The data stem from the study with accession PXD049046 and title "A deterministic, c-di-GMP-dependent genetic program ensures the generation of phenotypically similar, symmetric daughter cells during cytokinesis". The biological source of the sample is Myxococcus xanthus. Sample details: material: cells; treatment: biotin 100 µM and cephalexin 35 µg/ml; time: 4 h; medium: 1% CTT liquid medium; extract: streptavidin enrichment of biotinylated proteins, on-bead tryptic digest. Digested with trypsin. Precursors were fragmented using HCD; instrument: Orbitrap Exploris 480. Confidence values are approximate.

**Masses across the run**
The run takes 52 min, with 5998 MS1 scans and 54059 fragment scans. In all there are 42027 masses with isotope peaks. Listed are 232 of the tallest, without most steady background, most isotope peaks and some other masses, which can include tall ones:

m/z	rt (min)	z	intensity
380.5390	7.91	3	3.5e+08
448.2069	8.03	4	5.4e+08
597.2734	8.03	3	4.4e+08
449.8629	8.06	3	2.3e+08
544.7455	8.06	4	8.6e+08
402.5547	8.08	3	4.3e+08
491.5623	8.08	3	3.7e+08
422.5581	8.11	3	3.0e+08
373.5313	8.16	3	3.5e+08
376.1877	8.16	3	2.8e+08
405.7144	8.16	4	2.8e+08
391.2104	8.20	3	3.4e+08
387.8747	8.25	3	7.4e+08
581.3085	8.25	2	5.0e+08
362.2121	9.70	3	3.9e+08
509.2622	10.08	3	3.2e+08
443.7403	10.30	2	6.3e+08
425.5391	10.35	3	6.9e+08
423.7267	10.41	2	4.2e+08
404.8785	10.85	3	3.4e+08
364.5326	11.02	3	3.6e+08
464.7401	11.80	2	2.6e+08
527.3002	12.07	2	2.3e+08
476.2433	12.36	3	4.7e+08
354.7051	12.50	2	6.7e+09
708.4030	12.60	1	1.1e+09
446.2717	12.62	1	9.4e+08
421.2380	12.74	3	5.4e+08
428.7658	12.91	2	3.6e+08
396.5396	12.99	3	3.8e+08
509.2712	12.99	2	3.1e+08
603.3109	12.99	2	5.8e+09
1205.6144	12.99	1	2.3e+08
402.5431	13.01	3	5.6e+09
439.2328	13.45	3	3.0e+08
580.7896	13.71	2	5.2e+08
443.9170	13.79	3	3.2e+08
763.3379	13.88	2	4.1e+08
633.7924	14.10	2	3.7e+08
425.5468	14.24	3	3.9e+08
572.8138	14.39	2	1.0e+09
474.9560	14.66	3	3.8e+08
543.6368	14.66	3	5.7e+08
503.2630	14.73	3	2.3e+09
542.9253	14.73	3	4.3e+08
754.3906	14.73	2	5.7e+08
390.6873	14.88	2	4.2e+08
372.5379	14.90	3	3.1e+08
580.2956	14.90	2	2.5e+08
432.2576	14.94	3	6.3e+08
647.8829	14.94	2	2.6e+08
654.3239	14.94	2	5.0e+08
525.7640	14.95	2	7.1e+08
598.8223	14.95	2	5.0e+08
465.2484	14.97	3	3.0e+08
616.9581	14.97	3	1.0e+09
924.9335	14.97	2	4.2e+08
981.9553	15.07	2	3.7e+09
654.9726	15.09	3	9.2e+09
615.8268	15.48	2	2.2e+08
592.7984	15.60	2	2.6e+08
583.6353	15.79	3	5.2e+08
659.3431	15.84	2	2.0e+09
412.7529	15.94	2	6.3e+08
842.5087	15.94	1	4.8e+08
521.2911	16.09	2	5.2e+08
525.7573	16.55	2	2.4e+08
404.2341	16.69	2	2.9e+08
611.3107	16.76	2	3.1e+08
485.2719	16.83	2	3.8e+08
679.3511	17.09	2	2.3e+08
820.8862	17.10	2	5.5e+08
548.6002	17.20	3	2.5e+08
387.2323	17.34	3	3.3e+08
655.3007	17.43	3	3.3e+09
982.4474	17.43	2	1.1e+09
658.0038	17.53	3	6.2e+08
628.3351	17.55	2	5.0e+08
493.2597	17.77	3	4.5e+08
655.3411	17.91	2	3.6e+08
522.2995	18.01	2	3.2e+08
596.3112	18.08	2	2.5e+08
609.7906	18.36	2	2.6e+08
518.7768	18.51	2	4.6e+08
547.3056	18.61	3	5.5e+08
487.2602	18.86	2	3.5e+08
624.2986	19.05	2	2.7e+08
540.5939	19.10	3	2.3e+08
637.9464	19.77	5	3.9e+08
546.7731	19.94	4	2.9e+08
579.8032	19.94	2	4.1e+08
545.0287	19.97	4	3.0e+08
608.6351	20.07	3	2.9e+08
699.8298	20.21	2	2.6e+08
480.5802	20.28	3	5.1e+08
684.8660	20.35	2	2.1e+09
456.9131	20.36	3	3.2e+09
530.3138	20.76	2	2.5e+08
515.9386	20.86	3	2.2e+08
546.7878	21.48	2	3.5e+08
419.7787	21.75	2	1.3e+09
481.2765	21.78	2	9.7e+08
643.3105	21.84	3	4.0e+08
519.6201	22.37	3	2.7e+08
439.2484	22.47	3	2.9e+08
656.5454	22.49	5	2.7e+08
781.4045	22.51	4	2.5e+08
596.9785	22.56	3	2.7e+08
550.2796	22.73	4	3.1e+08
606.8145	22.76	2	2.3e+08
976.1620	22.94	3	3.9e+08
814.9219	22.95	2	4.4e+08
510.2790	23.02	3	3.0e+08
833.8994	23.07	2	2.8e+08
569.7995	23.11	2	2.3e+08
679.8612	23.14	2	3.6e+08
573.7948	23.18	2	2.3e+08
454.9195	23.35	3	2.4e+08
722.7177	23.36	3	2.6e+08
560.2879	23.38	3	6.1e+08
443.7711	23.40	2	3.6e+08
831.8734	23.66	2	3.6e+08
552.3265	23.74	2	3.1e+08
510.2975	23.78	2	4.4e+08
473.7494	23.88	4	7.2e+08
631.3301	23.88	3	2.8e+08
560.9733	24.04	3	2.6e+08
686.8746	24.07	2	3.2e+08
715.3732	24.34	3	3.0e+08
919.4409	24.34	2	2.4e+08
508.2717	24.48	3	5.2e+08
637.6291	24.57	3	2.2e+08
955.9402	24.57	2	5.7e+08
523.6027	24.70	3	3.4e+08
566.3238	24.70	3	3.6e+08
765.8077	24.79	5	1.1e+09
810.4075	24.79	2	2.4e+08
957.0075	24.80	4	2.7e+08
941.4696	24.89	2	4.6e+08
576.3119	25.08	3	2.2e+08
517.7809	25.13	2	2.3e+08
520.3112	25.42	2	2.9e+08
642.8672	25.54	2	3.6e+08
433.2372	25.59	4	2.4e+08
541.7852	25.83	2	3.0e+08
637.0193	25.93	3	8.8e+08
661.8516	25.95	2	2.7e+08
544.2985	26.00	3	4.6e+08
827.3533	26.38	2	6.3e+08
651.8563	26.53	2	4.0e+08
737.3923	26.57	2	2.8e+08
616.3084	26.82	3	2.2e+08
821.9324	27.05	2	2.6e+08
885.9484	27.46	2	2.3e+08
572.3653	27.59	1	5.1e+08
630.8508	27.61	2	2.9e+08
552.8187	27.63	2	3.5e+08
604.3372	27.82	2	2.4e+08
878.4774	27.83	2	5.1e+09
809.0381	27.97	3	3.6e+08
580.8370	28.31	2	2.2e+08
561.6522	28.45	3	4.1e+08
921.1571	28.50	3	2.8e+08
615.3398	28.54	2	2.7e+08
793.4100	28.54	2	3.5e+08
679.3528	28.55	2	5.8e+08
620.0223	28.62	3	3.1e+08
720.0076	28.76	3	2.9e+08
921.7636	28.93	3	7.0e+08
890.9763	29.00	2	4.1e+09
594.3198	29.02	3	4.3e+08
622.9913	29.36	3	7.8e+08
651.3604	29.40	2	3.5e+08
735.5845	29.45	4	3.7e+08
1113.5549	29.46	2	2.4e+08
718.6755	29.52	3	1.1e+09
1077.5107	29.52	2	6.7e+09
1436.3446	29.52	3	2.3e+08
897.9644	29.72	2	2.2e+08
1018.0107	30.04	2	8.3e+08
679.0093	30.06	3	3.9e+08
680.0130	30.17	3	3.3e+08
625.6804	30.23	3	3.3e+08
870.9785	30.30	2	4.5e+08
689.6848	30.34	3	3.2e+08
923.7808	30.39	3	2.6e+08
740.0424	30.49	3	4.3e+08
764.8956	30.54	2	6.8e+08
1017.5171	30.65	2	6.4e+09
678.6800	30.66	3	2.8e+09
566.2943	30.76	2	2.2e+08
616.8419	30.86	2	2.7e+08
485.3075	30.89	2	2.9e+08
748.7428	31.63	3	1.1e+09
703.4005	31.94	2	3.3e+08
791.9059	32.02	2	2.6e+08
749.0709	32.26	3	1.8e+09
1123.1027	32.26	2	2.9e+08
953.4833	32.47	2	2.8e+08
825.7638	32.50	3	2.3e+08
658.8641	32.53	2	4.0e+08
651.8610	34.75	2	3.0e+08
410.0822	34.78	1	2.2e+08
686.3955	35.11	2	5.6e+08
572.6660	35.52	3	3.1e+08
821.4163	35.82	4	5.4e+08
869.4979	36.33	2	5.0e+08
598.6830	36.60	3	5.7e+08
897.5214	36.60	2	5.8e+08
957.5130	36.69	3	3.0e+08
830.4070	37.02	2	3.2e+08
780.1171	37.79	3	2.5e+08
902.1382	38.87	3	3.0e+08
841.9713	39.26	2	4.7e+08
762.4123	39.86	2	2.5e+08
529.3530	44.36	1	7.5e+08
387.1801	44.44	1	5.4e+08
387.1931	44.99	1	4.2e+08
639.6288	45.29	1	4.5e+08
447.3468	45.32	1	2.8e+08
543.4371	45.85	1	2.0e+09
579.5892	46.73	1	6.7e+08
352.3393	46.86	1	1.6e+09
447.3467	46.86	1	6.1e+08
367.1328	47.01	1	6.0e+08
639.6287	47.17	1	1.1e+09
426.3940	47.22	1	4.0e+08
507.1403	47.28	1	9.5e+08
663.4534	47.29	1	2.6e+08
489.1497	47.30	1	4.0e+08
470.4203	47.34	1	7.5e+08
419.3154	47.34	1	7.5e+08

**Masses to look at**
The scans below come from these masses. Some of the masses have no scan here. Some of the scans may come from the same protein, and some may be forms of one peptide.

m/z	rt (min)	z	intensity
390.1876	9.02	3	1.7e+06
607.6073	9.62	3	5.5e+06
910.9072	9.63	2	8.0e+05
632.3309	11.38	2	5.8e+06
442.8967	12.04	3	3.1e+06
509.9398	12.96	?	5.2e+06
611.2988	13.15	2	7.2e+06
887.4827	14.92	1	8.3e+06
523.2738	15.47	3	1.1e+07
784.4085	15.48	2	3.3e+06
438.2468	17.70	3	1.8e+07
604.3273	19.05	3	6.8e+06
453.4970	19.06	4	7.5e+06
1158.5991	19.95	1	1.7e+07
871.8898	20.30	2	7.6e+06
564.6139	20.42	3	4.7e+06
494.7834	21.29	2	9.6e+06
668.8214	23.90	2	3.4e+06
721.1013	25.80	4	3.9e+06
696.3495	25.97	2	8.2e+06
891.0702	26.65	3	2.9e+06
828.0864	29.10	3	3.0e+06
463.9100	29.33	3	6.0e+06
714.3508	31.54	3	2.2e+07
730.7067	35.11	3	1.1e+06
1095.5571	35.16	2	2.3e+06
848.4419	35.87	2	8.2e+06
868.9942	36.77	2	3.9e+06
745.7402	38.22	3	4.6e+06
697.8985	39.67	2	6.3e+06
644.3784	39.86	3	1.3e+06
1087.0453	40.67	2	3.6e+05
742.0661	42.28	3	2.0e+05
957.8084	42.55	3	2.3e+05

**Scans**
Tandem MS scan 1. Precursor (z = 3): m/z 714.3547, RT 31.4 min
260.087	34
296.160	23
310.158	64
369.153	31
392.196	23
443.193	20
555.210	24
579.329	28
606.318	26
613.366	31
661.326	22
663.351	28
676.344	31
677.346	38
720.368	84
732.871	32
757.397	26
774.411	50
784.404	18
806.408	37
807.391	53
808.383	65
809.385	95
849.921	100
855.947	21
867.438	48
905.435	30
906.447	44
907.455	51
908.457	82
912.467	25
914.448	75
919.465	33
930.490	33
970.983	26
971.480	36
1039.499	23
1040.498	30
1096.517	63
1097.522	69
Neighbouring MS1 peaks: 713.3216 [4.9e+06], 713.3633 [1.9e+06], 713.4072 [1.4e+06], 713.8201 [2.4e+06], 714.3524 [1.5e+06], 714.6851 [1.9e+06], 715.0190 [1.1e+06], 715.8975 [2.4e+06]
Hits:
* EALESFKDK(bio)FGGTINMK [low, 45%]
* EALESFK(bio)DKFGGTINMK [low, 45%]
Positional isomers that this scan does not fully resolve.
From: Uncharacterized protein (MXAN_5512, Q1D118)
Peak identities (top candidate):
- b3-H2O, 296.160
- y3, 392.196
- y5, 606.318
- y6, 663.351
- y7, 720.368
- y11(2+), 732.871
- y12(2+), 806.408
- y13(2+), 849.921
- y8, 867.438
- y14-H2O(2+), 905.435
- y14(2+), 914.448
- y15(2+), 970.983
- y15(2+)+i, 971.480

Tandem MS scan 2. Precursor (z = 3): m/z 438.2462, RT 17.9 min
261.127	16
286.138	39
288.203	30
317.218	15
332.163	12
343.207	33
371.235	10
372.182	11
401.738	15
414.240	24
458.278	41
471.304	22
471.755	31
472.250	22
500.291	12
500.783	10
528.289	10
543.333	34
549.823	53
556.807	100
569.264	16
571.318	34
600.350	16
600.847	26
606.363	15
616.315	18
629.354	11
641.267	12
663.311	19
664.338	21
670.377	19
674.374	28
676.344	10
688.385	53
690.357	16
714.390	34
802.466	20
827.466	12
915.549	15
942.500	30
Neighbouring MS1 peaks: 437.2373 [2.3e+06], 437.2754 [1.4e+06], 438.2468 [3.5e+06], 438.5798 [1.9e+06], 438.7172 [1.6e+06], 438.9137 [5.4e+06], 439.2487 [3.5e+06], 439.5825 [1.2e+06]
Hits:
* SLGIDLNEKPAR [high, 99%]
From: CRISPR-associated protein, Csd3 family (csd3, Q1CWU3)
Peak identities:
- int(GID), 286.138
- y3, 343.207
- b4, 371.235
- y7(2+), 414.240
- y4, 471.304
- y8(2+), 471.755
- y9(2+), 528.289
- y10(2+), 556.807
- y5, 600.350
- y6, 714.390
- y7, 827.466
- y8, 942.500

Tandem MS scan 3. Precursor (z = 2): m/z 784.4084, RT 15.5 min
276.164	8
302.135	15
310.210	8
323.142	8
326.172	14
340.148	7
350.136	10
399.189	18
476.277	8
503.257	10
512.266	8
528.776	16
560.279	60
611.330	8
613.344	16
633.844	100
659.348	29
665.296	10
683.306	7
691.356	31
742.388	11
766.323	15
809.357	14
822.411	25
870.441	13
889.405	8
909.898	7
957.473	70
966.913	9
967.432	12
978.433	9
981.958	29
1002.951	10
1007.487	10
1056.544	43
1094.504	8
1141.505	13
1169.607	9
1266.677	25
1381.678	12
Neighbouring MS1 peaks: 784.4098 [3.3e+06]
Hits:
* SVDPIVSQEHSITR [high, 99%]
From: CRISPR-associated protein, Csd3 family (csd3, Q1CWU3)
Peak identities:
- y2, 276.164
- b3, 302.135
- int(PIV), 310.210
- int(DPI), 326.172
- b4, 399.189
- y4, 476.277
- b5, 512.266
- y9(2+), 528.776
- b6, 611.330
- y5, 613.344
- y11(2+), 633.844
- y12(2+), 691.356
- y6, 742.388
- y7, 870.441
- y8, 957.473
- y9, 1056.544
- y10, 1169.607
- y11, 1266.677

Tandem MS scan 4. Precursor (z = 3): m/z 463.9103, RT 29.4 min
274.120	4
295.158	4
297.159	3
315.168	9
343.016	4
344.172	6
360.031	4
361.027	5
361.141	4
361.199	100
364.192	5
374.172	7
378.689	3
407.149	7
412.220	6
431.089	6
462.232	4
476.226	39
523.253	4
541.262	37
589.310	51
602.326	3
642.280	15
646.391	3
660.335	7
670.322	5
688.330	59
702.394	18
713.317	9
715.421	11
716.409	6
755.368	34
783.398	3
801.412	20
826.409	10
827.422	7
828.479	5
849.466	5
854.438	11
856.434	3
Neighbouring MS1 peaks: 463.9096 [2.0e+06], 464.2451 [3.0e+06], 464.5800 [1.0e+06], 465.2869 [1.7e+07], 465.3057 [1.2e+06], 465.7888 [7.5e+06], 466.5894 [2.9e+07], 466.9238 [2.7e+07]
Hits:
* KGEPEFLLDWR [high, 99%]
From: Fe-S cluster assembly protein SufB (BHS09_05930, A0AAE6FWF2)
Peak identities:
- y4(2+), 295.158
- b3-H2O, 297.159
- b3, 315.168
- y2-NH3, 344.172
- y2, 361.199
- int(PEF), 374.172
- b4, 412.220
- y3, 476.226
- b5-H2O, 523.253
- b5, 541.262
- y4, 589.310
- a6, 660.335
- b6-H2O, 670.322
- b6, 688.330
- y5, 702.394
- b7-H2O, 783.398
- b7, 801.412
- y6, 849.466

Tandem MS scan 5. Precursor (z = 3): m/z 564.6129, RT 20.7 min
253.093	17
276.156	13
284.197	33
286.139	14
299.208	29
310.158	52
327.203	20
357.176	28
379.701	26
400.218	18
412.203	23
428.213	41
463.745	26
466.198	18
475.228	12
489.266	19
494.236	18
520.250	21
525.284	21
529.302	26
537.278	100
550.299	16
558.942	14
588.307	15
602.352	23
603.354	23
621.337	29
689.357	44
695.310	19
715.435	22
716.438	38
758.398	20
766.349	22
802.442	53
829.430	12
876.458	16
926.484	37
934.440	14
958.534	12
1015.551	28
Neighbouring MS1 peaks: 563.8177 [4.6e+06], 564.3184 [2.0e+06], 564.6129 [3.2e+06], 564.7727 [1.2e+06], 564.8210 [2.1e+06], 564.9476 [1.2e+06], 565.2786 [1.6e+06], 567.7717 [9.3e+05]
Hits:
* HGSELGNAPAHALFDR [fairly high, 90%]
From: CRISPR-associated protein, Csd3 family (csd3, Q1CWU3)
Peak identities:
- y6(2+), 379.701
- y8(2+), 463.745
- y4, 550.299
- precursor-NH3(3+), 558.942
- y5, 621.337
- b7, 695.310
- y6, 758.398
- b8, 766.349
- y7, 829.430
- y8, 926.484
- b10, 934.440

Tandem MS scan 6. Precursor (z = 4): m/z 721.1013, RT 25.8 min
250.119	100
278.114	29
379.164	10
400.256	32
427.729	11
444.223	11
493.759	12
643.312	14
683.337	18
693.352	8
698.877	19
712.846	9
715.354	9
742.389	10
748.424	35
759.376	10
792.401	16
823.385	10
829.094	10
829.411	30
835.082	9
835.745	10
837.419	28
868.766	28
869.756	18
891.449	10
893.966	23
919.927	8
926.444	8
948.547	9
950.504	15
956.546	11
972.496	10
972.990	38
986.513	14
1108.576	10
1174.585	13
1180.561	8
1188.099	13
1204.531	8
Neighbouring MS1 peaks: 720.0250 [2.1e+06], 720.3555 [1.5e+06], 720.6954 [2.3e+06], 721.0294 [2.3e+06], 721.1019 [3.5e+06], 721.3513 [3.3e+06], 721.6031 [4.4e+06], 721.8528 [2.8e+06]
Hits:
* NYTQC(cam)DSLLLGDKC(cam)GAHTVPYIEVK [fairly high, 90%]
From: Fe-S cluster assembly protein SufB (BHS09_05930, A0AAE6FWF2)
Peak identities:
- a2, 250.119
- b2, 278.114
- b3, 379.164
- y13-H2O(2+), 742.389
- y6, 748.424
- y21(3+), 792.401
- y22(3+), 835.082
- y15(2+), 837.419
- y23(3+), 868.766
- y16(2+), 893.966
- y8, 948.547
- y17(2+), 950.504
- y21(2+), 1188.099

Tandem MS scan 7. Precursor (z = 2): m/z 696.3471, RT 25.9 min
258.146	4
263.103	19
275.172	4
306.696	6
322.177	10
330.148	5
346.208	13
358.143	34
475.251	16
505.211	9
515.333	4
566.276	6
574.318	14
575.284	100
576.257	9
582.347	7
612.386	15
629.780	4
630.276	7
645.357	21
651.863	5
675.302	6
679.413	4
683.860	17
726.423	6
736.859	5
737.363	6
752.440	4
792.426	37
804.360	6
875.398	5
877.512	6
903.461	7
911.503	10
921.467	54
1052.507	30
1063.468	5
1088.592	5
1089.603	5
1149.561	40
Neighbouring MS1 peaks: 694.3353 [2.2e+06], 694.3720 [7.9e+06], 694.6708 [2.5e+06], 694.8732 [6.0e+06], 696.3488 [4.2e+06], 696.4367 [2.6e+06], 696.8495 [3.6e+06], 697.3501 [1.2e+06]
Hits:
* ELPMEFAVEAQK [high, 99%]
From: Fe-S cluster assembly protein SufB (BHS09_05930, A0AAE6FWF2)
Peak identities:
- y2-NH3, 258.146
- y2, 275.172
- b3-H2O, 322.177
- y3, 346.208
- int(PME), 358.143
- y4, 475.251
- int(PMEF), 505.211
- y10-H2O(2+), 566.276
- y5, 574.318
- y10(2+), 575.284
- y6, 645.357
- y7, 792.426
- y8-H2O, 903.461
- y8, 921.467
- y9, 1052.507
- y10, 1149.561

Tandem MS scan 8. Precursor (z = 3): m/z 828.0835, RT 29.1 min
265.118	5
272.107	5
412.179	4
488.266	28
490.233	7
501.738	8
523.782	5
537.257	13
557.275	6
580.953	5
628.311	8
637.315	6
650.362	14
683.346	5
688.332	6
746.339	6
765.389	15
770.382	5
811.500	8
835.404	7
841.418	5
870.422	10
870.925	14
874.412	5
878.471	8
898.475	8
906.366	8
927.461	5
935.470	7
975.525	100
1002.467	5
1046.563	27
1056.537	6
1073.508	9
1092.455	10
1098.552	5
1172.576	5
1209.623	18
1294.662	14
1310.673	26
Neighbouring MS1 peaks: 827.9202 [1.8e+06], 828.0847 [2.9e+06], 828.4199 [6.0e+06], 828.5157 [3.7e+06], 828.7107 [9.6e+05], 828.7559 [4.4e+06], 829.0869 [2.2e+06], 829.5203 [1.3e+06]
Hits:
* TMKEPTWQAVTYAPIDYQAIR [high, 99%]
From: Fe-S cluster assembly protein SufB (BHS09_05930, A0AAE6FWF2)
Peak identities:
- int(TY), 265.118
- y8(2+), 488.266
- b4, 490.233
- b8(2+), 501.738
- y9(2+), 523.782
- b9(2+), 537.257
- b11-H2O(2+), 628.311
- b11(2+), 637.315
- y5, 650.362
- int(PTWQAV), 683.346
- b6, 688.332
- y6, 765.389
- b7, 874.412
- y7, 878.471
- y8, 975.525
- b8, 1002.467
- y9, 1046.563
- b9, 1073.508
- b10, 1172.576
- y10, 1209.623
- y11, 1310.673

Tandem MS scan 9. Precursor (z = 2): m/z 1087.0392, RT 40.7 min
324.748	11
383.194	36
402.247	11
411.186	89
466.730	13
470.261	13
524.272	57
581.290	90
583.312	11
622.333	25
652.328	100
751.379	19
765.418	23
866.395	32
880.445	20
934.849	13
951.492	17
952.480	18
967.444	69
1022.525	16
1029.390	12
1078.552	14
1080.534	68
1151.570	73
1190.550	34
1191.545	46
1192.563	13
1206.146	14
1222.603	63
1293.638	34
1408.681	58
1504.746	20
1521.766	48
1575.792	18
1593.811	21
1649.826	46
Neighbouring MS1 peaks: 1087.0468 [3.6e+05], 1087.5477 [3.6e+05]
Hits:
* (pyro)-QDALLGALDAAALTDEGYGVAR [high, 99%]
From: Uncharacterized protein (MXAN_0743, Q1DEB4)
Peak identities:
- a4, 383.194
- y4, 402.247
- b4, 411.186
- b5, 524.272
- b6, 581.290
- y6, 622.333
- b7, 652.328
- y7, 751.379
- b8, 765.418
- y8, 866.395
- b9, 880.445
- b10, 951.492
- y9, 967.444
- b11, 1022.525
- y10, 1080.534
- y11, 1151.570
- y12, 1222.603
- y13, 1293.638
- y14, 1408.681
- y15-NH3, 1504.746
- y15, 1521.766
- y16-NH3, 1575.792
- y17, 1649.826

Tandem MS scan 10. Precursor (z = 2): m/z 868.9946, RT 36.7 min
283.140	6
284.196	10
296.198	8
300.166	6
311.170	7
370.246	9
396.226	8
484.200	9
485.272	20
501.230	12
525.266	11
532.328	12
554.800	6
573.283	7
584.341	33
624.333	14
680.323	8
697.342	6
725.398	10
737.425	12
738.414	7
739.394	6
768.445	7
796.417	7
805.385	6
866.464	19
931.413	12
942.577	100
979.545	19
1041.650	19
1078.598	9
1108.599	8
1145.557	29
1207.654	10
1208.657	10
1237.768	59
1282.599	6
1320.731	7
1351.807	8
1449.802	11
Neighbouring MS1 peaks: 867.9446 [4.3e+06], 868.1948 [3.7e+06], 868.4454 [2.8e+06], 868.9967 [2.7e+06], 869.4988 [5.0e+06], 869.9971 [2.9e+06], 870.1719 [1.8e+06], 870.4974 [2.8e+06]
Hits:
* VDKAGLPQGIEVLELVG [fairly high, 90%]
From: CRISPR-associated protein, Csd3 family (csd3, Q1CWU3)
Peak identities:
- int(PQG), 283.140
- b4-H2O, 396.226
- int(PQGIE), 525.266
- b11(2+), 554.800
- b6, 584.341
- int(PQGIEV), 624.333
- b14(2+), 725.398
- b9, 866.464
- b10, 979.545
- b11, 1108.599
- b12, 1207.654
- b12+i, 1208.657
- b13, 1320.731
- b14, 1449.802
Likely co-fragmented peptide: VSEANPVVPTLVPLFR (2+, m/z 869.50): b5 501.230, b8 796.417, y8 942.577, y11 1237.768, y12 1351.807

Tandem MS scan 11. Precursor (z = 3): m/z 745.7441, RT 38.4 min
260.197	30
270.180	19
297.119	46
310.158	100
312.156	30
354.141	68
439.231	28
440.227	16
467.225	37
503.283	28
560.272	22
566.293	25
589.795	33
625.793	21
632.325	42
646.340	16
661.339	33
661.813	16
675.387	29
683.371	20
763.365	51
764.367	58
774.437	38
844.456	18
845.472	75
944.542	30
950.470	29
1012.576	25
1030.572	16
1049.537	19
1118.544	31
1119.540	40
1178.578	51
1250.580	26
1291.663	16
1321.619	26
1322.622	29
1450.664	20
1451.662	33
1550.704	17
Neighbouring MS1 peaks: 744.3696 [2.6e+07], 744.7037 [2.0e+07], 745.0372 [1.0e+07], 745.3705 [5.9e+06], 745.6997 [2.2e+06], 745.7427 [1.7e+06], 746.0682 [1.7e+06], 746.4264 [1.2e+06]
Hits:
* DTNQLHAAVVELVALDNATIK [fairly high, 90%]
From: Fe-S cluster assembly protein SufB (BHS09_05930, A0AAE6FWF2)
Peak identities:
- y2, 260.197
- int(AVV), 270.180
- b9-NH3(2+), 467.225
- b11(2+), 589.795
- b12(2+), 646.340
- y7, 774.437
- y8, 845.472
- y9, 944.542
- b9, 950.470
- b10, 1049.537
- b11, 1178.578
- b12, 1291.663

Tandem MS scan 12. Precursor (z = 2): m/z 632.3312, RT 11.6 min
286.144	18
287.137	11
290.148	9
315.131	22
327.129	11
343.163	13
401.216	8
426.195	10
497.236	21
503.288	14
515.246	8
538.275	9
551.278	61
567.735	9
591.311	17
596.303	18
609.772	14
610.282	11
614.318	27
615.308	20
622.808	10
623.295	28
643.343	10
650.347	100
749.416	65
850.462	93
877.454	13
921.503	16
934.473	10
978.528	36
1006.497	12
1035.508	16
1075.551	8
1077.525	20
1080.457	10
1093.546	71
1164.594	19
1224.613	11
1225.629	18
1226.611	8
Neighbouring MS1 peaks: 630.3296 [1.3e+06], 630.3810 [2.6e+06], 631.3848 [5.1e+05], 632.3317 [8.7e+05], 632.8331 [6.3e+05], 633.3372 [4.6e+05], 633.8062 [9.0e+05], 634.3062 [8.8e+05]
Hits:
* VADGARRYEAR [high, 99%]
From: Autotransporter (MXAN_7125, Q1CWI5)
Peak identities:
- b3, 286.144
- int(ADGA), 315.131
- b4, 343.163
- y9-H2O(2+), 538.275
- y6, 850.462
- y7, 921.503
- y8, 978.528
- y9-H2O, 1075.551
- y9, 1093.546
- y10, 1164.594

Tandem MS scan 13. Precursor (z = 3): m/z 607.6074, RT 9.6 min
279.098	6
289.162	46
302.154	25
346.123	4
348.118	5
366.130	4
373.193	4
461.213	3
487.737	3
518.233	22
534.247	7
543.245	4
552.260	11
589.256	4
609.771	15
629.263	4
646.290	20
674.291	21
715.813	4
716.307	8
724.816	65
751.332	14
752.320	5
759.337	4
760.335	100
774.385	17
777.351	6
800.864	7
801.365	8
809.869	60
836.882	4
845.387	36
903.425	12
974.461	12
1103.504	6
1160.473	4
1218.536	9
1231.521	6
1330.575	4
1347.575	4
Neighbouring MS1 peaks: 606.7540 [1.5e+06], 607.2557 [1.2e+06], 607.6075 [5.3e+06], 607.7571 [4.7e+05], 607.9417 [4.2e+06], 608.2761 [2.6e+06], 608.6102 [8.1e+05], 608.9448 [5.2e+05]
Hits:
* MAVATEDEAEKQGGDNR [high, 99%]
From: CRISPR-associated protein, Csd3 family (csd3, Q1CWU3)
Peak identities:
- y2, 289.162
- b3, 302.154
- int(TED), 346.123
- b4, 373.193
- y4, 461.213
- y9(2+), 487.737
- y5, 518.233
- y10(2+), 552.260
- y11(2+), 609.771
- y6-NH3, 629.263
- y6, 646.290
- y12(2+), 674.291
- y13-H2O(2+), 715.813
- y13-NH3(2+), 716.307
- y13(2+), 724.816
- y14-H2O(2+), 751.332
- y14(2+), 760.335
- y7, 774.385
- y15-H2O(2+), 800.864
- y15-H2O(2+)+i, 801.365
- y15(2+), 809.869
- y16-NH3(2+), 836.882
- y16(2+), 845.387
- y8, 903.425
- y9, 974.461
- y10, 1103.504
- y11, 1218.536
- y12, 1347.575

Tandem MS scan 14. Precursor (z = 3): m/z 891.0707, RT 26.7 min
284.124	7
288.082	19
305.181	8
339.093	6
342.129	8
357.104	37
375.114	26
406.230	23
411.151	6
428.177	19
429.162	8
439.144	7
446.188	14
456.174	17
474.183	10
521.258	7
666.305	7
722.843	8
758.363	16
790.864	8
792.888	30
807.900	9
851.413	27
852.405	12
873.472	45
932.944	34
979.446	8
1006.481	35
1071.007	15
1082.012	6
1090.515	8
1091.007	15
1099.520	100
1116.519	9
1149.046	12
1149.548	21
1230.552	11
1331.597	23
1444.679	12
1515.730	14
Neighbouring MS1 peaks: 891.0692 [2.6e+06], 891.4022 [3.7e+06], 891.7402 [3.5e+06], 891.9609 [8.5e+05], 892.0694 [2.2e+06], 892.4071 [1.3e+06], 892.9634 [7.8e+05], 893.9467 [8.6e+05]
Hits:
* GDDSVGEFYSVALTNHMQQADTGTK [high, 99%]
From: Fe-S cluster assembly protein SufB (BHS09_05930, A0AAE6FWF2)
Peak identities:
- b3, 288.082
- y3, 305.181
- b4-H2O, 357.104
- b4, 375.114
- y4, 406.230
- a5, 446.188
- b5-H2O, 456.174
- b5, 474.183
- y5, 521.258
- y12(2+), 666.305
- y13(2+), 722.843
- y14(2+), 758.363
- y15(2+), 807.900
- y16(2+), 851.413
- y17(2+), 932.944
- y9, 979.446
- y18(2+), 1006.481
- y19(2+), 1071.007
- y20-H2O(2+), 1090.515
- y20-NH3(2+), 1091.007
- y20(2+), 1099.520
- y10, 1116.519
- y21(2+), 1149.046
- y21(2+)+i, 1149.548
- y11, 1230.552
- y12, 1331.597
- y13, 1444.679
- y14, 1515.730

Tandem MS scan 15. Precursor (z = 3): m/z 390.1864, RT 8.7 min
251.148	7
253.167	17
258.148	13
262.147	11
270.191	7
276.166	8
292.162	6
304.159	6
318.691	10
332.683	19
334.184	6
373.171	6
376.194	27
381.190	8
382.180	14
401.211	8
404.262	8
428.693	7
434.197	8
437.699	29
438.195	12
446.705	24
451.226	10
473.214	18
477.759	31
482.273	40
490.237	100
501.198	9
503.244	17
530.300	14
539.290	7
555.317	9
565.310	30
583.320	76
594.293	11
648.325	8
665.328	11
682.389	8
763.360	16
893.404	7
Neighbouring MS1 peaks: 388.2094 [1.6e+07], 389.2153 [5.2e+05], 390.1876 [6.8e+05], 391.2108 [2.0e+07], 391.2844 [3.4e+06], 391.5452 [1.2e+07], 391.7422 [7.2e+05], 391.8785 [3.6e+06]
Hits:
* YLEDDEKTR [high, 99%]
From: Uncharacterized protein (MXAN_0743, Q1DEB4)
Peak identities:
- y4-H2O(2+), 258.148
- y2, 276.166
- y6-H2O(2+), 373.171
- y6(2+), 382.180
- y3, 404.262
- y7-H2O(2+), 437.699
- b7-H2O(2+), 438.195
- y7(2+), 446.705
- y8(2+), 503.244
- y5, 648.325
- y6, 763.360
- b7, 893.404

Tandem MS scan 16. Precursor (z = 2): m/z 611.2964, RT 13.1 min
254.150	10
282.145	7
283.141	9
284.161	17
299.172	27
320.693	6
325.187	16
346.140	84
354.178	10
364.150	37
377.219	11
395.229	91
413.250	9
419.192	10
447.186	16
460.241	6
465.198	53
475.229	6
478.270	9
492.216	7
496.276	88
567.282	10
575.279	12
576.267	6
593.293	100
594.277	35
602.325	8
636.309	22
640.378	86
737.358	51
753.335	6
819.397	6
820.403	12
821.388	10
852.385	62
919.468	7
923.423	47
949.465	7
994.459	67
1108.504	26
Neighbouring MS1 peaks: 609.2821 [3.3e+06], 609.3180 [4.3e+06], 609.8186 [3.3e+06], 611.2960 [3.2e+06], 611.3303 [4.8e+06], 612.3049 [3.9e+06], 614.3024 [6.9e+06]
Hits:
* INAADTGQFER [high, 99%]
From: Fe-S cluster assembly protein SufB (BHS09_05930, A0AAE6FWF2)
Peak identities:
- b3-NH3, 282.145
- b3, 299.172
- y5, 636.309
- y6, 737.358
- y7, 852.385
- y8, 923.423
- y9, 994.459
- y10, 1108.504

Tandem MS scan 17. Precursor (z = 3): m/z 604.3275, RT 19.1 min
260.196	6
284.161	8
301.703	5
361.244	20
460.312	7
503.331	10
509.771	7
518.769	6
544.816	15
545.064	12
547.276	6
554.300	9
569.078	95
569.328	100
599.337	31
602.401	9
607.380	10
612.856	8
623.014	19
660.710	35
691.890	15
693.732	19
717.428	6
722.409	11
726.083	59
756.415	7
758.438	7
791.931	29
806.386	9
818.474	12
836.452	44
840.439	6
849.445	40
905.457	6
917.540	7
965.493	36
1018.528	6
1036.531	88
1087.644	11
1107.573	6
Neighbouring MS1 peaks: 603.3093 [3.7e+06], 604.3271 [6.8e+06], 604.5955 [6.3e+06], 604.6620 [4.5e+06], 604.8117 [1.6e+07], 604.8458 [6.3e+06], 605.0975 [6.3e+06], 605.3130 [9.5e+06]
Hits:
* IDAETGHGLVTDVSLKR [high, 99%]
From: CRISPR-associated protein, Csd3 family (csd3, Q1CWU3)
Peak identities:
- y5(2+), 301.703
- y4, 503.331
- y5, 602.401
- y11(2+), 612.856
- y13(2+), 691.890
- y6, 717.428
- y14(2+), 756.415
- y15(2+), 791.931
- y7, 818.474
- y16-H2O(2+), 840.439
- y16(2+), 849.445
- y8, 917.540
- y10, 1087.644
Likely co-fragmented peptide: TAAENDFVTLK (2+, m/z 604.81): y2 260.196, y3 361.244, y4 460.312, y5 607.380, y6 722.409, y7 836.452, y8 965.493, y9 1036.531, y10 1107.573

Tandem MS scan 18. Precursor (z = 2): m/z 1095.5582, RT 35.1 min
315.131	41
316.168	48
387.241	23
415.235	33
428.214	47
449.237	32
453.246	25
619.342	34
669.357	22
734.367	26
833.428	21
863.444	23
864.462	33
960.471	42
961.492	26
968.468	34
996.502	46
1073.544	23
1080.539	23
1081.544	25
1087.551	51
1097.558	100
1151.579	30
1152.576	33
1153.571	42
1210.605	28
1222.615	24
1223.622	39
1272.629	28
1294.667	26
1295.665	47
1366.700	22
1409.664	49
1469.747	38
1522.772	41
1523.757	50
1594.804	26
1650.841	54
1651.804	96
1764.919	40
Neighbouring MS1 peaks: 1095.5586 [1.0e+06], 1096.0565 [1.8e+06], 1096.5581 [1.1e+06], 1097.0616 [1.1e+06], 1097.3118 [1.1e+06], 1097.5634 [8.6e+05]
Relative to scan 9, this peptide measures about 17.04 Da heavier. Recurring here: that scan's y10, y11 and y12. Shifted by that mass: that scan's b4 to 428.214, b7 to 669.357.
Hits:
* QDALLGALDAAALTDEGYGVAR [fairly high, 90%]
From: Uncharacterized protein (MXAN_0743, Q1DEB4)
Peak identities:
- b3, 315.131
- b4, 428.214
- b7, 669.357
- y10, 1080.539
- y10+i, 1081.544
- y11, 1151.579
- y11+i, 1152.576
- y11+2i, 1153.571
- y12, 1222.615

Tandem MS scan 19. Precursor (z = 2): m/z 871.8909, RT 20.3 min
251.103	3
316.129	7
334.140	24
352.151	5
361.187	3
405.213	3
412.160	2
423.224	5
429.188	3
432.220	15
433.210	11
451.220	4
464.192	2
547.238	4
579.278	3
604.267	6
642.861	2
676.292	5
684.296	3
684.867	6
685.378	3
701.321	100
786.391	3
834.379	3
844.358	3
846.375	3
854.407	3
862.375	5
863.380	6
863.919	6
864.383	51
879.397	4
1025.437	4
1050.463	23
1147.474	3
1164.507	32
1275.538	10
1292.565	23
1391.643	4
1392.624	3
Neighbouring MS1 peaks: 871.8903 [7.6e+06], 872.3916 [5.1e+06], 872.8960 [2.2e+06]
Hits:
* YSTVQNWYPGDAEGR [high, 99%]
From: Fe-S cluster assembly protein SufB (BHS09_05930, A0AAE6FWF2)
Peak identities:
- b2, 251.103
- b3-H2O, 334.140
- b3, 352.151
- y3, 361.187
- a4, 423.224
- int(QNW), 429.188
- y4, 432.220
- b4-H2O, 433.210
- b4, 451.220
- int(NWY), 464.192
- b5, 579.278
- y6, 604.267
- b6-NH3, 676.292
- y7-NH3, 684.296
- y7, 701.321
- y8-H2O, 846.375
- b7-NH3, 862.375
- precursor-NH3(2+), 863.380
- y8, 864.383
- b7, 879.397
- b8-NH3, 1025.437
- y9, 1050.463
- y10-NH3, 1147.474
- y10, 1164.507
- y11-NH3, 1275.538
- y11, 1292.565
- y12, 1391.643

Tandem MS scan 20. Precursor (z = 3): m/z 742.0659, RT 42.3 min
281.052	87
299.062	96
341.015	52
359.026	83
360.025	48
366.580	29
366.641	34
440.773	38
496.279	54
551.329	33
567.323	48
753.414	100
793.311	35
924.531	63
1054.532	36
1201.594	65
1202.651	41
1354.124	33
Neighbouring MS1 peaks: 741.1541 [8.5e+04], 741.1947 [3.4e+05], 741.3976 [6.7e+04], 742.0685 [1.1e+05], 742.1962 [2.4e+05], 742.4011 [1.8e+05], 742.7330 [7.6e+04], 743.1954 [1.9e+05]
Hits:
* LLQNVAVDAVFDSVSVATTFK [fairly high, 90%]
From: Fe-S cluster assembly protein SufB (BHS09_05930, A0AAE6FWF2)
Peak identities:
- y4, 496.279
- b5-NH3, 551.329
- y5, 567.323
- y7, 753.414
- b9, 924.531
- y10, 1054.532
- y11, 1201.594

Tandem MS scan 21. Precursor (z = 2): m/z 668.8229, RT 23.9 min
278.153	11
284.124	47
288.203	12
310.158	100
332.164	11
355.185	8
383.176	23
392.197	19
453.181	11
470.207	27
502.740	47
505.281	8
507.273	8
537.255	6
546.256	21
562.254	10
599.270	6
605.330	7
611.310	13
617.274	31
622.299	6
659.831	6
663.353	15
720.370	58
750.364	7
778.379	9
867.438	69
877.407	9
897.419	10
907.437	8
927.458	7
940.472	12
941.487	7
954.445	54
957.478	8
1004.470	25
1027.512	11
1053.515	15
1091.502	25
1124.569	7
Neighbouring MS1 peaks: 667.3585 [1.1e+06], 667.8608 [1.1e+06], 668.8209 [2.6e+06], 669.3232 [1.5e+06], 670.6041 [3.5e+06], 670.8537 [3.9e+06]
Hits:
* DK(bio)FGGTINMK [fairly high, 90%]
From: Uncharacterized protein (MXAN_5512, Q1D118)
Peak identities:
- y2, 278.153
- y3, 392.197
- b2-NH3, 453.181
- b2, 470.207
- y4, 505.281
- b3-H2O, 599.270
- y9(2+), 611.310
- b3, 617.274
- y6, 663.353
- y7, 720.370
- y8, 867.438

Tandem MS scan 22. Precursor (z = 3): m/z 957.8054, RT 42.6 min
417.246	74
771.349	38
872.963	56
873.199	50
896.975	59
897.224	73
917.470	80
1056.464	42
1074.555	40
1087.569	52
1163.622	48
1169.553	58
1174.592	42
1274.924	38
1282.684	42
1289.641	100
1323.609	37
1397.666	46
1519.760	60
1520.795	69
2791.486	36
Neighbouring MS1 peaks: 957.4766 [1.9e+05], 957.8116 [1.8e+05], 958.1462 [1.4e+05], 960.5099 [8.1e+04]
Hits:
* HFEGAQTLDGLLDLADSGLDSAQVLER via the M+1 peak [fairly high, 90%]
From: Uncharacterized protein (MXAN_0743, Q1DEB4)
Peak identities:
- y3, 417.246
- b7, 771.349
- y8, 917.470
- b10, 1056.464
- y10, 1087.569
- b11, 1169.553
- y11, 1174.592
- y12, 1289.641
- b13, 1397.666

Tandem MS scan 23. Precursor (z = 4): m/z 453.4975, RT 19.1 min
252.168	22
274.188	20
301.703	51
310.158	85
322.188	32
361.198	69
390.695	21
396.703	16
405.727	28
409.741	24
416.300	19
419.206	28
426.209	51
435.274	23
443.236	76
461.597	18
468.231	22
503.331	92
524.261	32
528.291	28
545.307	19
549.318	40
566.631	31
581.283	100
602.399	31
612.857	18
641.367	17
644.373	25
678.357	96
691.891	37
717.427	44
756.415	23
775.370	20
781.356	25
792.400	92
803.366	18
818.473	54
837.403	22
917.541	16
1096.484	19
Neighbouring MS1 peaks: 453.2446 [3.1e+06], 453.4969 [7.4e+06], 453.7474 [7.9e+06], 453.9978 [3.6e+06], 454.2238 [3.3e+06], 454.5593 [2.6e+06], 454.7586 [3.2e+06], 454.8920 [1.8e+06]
Same neutral mass as scan 17, at another charge and at about the same time. Shared peaks include that scan's y5, y5(2+), y6, y7, y8, y11(2+), y13(2+) and y14(2+).
Hits:
* IDAETGHGLVTDVSLKR [high, 99%]
From: CRISPR-associated protein, Csd3 family (csd3, Q1CWU3)
Peak identities:
- y4(2+), 252.168
- y5(2+), 301.703
- y7(2+), 409.741
- y3, 416.300
- y13(3+), 461.597
- y4, 503.331
- y15(3+), 528.291
- y16(3+), 566.631
- y5, 602.399
- y11(2+), 612.857
- y12(2+), 641.367
- y13(2+), 691.891
- y6, 717.427
- y14(2+), 756.415
- y7, 818.473
- y8, 917.541

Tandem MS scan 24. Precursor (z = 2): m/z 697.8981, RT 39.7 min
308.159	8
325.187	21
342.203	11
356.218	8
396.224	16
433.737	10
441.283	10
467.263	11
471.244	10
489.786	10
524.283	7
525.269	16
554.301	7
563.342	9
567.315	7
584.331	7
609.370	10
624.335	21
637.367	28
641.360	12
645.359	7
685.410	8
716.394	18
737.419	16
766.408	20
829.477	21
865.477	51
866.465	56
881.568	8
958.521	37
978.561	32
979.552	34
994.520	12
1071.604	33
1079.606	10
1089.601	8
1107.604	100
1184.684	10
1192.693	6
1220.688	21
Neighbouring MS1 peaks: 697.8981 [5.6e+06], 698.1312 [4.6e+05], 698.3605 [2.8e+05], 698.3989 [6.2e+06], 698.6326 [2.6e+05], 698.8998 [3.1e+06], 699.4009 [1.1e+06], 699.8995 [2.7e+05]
Compared with scan 10, this peptide measures about 342.19 Da lighter. Moved by the same mass: that scan's b9 to 524.283 (b6 here), b10 to 637.367 (b7 here), b11 to 766.408 (b8 here), b12 to 865.477 (b9 here), b14 to 1107.604 (b11 here).
Hits:
* AGLPQGIEVLELVG [high, 99%]
From: CRISPR-associated protein, Csd3 family (csd3, Q1CWU3)
Peak identities:
- int(IEV), 342.203
- int(LEL), 356.218
- int(GLPQ), 396.224
- b5, 467.263
- int(EVLE), 471.244
- b6, 524.283
- int(PQGIE), 525.269
- a7, 609.370
- int(PQGIEV), 624.335
- b7, 637.367
- b8, 766.408
- b9, 865.477
- b10, 978.561
- a11, 1079.606
- b11-H2O, 1089.601
- b11, 1107.604
- a12, 1192.693
- b12, 1220.688
Likely co-fragmented peptide: NPLLEIAVELER (2+, m/z 698.40): b3 325.187, b5 567.315, y5 645.359, y6 716.394, y7 829.477, y8 958.521, b9 979.552, y9 1071.604, y10 1184.684

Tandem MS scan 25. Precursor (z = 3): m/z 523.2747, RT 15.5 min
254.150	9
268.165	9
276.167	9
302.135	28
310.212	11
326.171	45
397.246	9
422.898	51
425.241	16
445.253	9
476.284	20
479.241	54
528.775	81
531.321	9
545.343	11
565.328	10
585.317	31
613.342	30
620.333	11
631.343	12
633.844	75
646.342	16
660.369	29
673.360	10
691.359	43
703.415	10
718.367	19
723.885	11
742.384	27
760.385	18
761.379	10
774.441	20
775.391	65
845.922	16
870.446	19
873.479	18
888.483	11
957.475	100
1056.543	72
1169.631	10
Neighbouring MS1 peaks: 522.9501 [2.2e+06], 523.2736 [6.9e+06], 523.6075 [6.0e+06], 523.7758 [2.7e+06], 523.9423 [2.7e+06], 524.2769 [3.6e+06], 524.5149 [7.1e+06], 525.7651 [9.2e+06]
The same neutral mass as scan 3, in a different charge state and at about the same time. Shared peaks include scan 3's y6, y7, y8, y9, y9(2+), y10, y11(2+) and y12(2+).
Hits:
* SVDPIVSQEHSITR [high, 99%]
From: CRISPR-associated protein, Csd3 family (csd3, Q1CWU3)
Peak identities:
- y2, 276.167
- b3, 302.135
- int(PIV), 310.212
- int(DPI), 326.171
- int(PIVS), 397.246
- y11(3+), 422.898
- int(VDPI), 425.241
- y4, 476.284
- y8(2+), 479.241
- y9(2+), 528.775
- y10(2+), 585.317
- y5, 613.342
- y11(2+), 633.844
- y12(2+), 691.359
- y6, 742.384
- y7, 870.446
- y8, 957.475
- y9, 1056.543
- y10, 1169.631

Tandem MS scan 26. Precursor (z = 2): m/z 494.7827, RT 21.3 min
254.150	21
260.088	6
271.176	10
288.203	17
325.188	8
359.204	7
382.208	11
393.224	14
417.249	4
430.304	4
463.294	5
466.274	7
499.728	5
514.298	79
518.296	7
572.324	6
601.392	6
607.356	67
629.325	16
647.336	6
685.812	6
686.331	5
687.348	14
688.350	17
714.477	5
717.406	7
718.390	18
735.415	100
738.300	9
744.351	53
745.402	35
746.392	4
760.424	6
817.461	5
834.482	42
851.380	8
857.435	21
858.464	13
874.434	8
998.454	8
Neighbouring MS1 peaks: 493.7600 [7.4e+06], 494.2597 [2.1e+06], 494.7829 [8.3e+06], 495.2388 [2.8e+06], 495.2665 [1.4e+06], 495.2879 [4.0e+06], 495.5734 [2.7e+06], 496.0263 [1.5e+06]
Hits:
* GPVQLTFAR [high, 99%]
From: CRISPR-associated protein, Csd3 family (csd3, Q1CWU3)
Peak identities:
- b3, 254.150
- int(PVQ), 325.188
- y6-H2O(2+), 359.204
- b4, 382.208
- y3, 393.224
- y8(2+), 466.274
- y5, 607.356
- y6-H2O, 717.406
- y6-NH3, 718.390
- y6, 735.415
- y7-NH3, 817.461
- y7, 834.482

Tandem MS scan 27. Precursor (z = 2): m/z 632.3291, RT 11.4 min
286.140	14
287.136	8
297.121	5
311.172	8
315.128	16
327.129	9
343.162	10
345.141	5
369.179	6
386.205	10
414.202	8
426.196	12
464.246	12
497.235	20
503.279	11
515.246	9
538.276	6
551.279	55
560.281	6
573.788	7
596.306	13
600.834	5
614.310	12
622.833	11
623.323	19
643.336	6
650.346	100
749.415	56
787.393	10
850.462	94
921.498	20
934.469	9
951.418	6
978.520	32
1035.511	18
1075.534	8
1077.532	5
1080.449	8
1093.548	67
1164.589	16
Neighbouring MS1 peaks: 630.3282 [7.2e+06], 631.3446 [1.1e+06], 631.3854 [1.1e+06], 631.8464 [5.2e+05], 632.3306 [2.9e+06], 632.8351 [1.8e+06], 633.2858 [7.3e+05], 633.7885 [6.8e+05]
Same precursor as scan 12 and at about the same time. The peaks in common include scan 12's b3, b4, y6, y7, y8, y9 and y10.
Hits:
* VADGARRYEAR [high, 98%]
From: Autotransporter (MXAN_7125, Q1CWI5)
Peak identities:
- b3, 286.140
- int(ADGA), 315.128
- b4, 343.162
- a5, 386.205
- b5, 414.202
- y9-H2O(2+), 538.276
- y10-H2O(2+), 573.788
- precursor-H2O(2+), 623.323
- y6, 850.462
- y7, 921.498
- y8, 978.520
- y9-H2O, 1075.534
- y9, 1093.548
- y10, 1164.589

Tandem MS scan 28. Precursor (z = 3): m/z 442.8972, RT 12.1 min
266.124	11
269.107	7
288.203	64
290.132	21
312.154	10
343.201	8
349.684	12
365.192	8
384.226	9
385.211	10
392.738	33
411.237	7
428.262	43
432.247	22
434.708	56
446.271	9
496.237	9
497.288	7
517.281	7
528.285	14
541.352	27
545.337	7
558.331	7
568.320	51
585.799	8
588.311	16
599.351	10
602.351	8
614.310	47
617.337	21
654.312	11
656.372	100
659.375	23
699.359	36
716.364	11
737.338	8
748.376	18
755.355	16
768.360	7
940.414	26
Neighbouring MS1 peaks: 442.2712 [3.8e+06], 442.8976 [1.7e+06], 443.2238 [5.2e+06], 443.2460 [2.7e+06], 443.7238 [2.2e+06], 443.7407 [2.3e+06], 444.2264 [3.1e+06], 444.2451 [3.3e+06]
Hits:
* VGDNRGEPVDIR [fairly high, 90%]
From: Putative sigma-54 dependent transcriptional activator (213_Mxa, Q50873)
Peak identities:
- y2, 288.203
- y9(2+), 528.285
- y10(2+), 585.799
- y5, 599.351
- y11(2+), 614.310
Likely co-fragmented peptide: VKDLPGVR (2+, m/z 442.27): b3 343.201, y4 428.262, y5 541.352, y6 656.372

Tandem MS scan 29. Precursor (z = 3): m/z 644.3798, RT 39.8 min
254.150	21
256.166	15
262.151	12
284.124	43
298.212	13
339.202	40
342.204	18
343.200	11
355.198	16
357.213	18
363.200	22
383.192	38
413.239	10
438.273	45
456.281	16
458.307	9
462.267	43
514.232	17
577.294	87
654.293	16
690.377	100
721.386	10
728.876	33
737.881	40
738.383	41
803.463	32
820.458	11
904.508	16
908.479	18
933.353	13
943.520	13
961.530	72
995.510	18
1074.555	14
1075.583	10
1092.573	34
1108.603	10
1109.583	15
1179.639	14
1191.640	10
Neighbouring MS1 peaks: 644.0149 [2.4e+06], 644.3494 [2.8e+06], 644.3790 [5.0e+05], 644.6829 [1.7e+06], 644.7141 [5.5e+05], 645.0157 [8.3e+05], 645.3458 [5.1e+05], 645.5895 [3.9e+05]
Hits:
* LALIDLIALSPTHELSPK [fairly high, 90%]
From: PEGA domain-containing protein (BHS09_11915, A0AAE6FYG4)
Peak identities:
- b3, 298.212
- y8, 908.479
- y9, 995.510
- y10, 1108.603
- y11, 1179.639
Likely co-fragmented peptide: ALATVPGEVMGTLLDVTSR (3+, m/z 644.01): b3 256.166, y2 262.151, b4 357.213, y3 363.200, b5 456.281, y4 462.267, y5 577.294, y6 690.377, y7 803.463, y8 904.508, y9 961.530, y10 1092.573, y11 1191.640

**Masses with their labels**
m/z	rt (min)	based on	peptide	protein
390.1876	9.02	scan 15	YLEDDEKTR	Uncharacterized protein (Q1DEB4)
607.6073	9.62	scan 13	MAVATEDEAEKQGGDNR	csd3
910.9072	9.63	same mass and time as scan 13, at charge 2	MAVATEDEAEKQGGDNR	csd3
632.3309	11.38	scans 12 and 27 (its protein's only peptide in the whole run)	VADGARRYEAR	Autotransporter (Q1CWI5) (rests on one peptide)
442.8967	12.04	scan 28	VGDNRGEPVDIR	Putative sigma-54 dependent transcriptional activator (Q50873)
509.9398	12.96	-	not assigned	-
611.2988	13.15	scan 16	INAADTGQFER	Fe-S cluster assembly protein SufB (A0AAE6FWF2)
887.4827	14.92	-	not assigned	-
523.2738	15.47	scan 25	SVDPIVSQEHSITR	csd3
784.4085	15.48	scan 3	SVDPIVSQEHSITR	csd3
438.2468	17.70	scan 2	SLGIDLNEKPAR	csd3
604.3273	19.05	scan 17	IDAETGHGLVTDVSLKR	csd3
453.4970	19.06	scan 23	IDAETGHGLVTDVSLKR	csd3
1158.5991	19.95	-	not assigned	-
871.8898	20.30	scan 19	YSTVQNWYPGDAEGR	Fe-S cluster assembly protein SufB (A0AAE6FWF2)
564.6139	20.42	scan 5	HGSELGNAPAHALFDR	csd3
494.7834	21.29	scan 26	GPVQLTFAR	csd3
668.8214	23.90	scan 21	DK(bio)FGGTINMK	Uncharacterized protein (Q1D118)
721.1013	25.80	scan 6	NYTQC(cam)DSLLLGDKC(cam)GAHTVPYIEVK	Fe-S cluster assembly protein SufB (A0AAE6FWF2)
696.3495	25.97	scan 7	ELPMEFAVEAQK	Fe-S cluster assembly protein SufB (A0AAE6FWF2)
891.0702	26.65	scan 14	GDDSVGEFYSVALTNHMQQADTGTK	Fe-S cluster assembly protein SufB (A0AAE6FWF2)
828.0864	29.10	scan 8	TMKEPTWQAVTYAPIDYQAIR	Fe-S cluster assembly protein SufB (A0AAE6FWF2)
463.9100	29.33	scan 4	KGEPEFLLDWR	Fe-S cluster assembly protein SufB (A0AAE6FWF2)
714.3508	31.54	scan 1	EALESFKDK(bio)FGGTINMK (site uncertain)	Uncharacterized protein (Q1D118)
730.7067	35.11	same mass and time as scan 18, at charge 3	QDALLGALDAAALTDEGYGVAR	Uncharacterized protein (Q1DEB4)
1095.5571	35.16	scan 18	QDALLGALDAAALTDEGYGVAR	Uncharacterized protein (Q1DEB4)
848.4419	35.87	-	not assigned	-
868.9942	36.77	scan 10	VDKAGLPQGIEVLELVG	csd3
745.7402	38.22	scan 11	DTNQLHAAVVELVALDNATIK	Fe-S cluster assembly protein SufB (A0AAE6FWF2)
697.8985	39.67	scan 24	AGLPQGIEVLELVG	csd3
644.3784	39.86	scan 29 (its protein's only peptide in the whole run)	LALIDLIALSPTHELSPK	PEGA domain-containing protein (A0AAE6FYG4) (rests on one peptide)
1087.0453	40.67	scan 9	(pyro)-QDALLGALDAAALTDEGYGVAR	Uncharacterized protein (Q1DEB4)
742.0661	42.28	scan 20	LLQNVAVDAVFDSVSVATTFK	Fe-S cluster assembly protein SufB (A0AAE6FWF2)
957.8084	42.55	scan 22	HFEGAQTLDGLLDLADSGLDSAQVLER via the M+1 peak	Uncharacterized protein (Q1DEB4)

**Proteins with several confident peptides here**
- Scans 1 and 21: 2 peptides of Uncharacterized protein (MXAN_5512, Q1D118). These scans cover residues 55-71 of its 196 residues.
- Scans 2, 3, 5, 10, 13, 17, 23, 24, 25 and 26: 8 peptides of CRISPR-associated protein, Csd3 family (csd3, Q1CWU3). These scans cover residues 33-49, 85-96, 146-185, 251-266 and 288-304 of its 304 residues.
- Scans 4, 6, 7, 8, 11, 14, 16, 19 and 20: 9 peptides of Fe-S cluster assembly protein SufB (BHS09_05930, A0AAE6FWF2). These scans cover residues 43-53, 62-82, 119-139, 210-220, 243-278, 319-343, 384-408 and 456-467 of its 478 residues.
- Scans 9, 15, 18 and 22: 3 peptides of Uncharacterized protein (MXAN_0743, Q1DEB4). These scans cover residues 21-47, 136-144 and 155-176 of its 260 residues.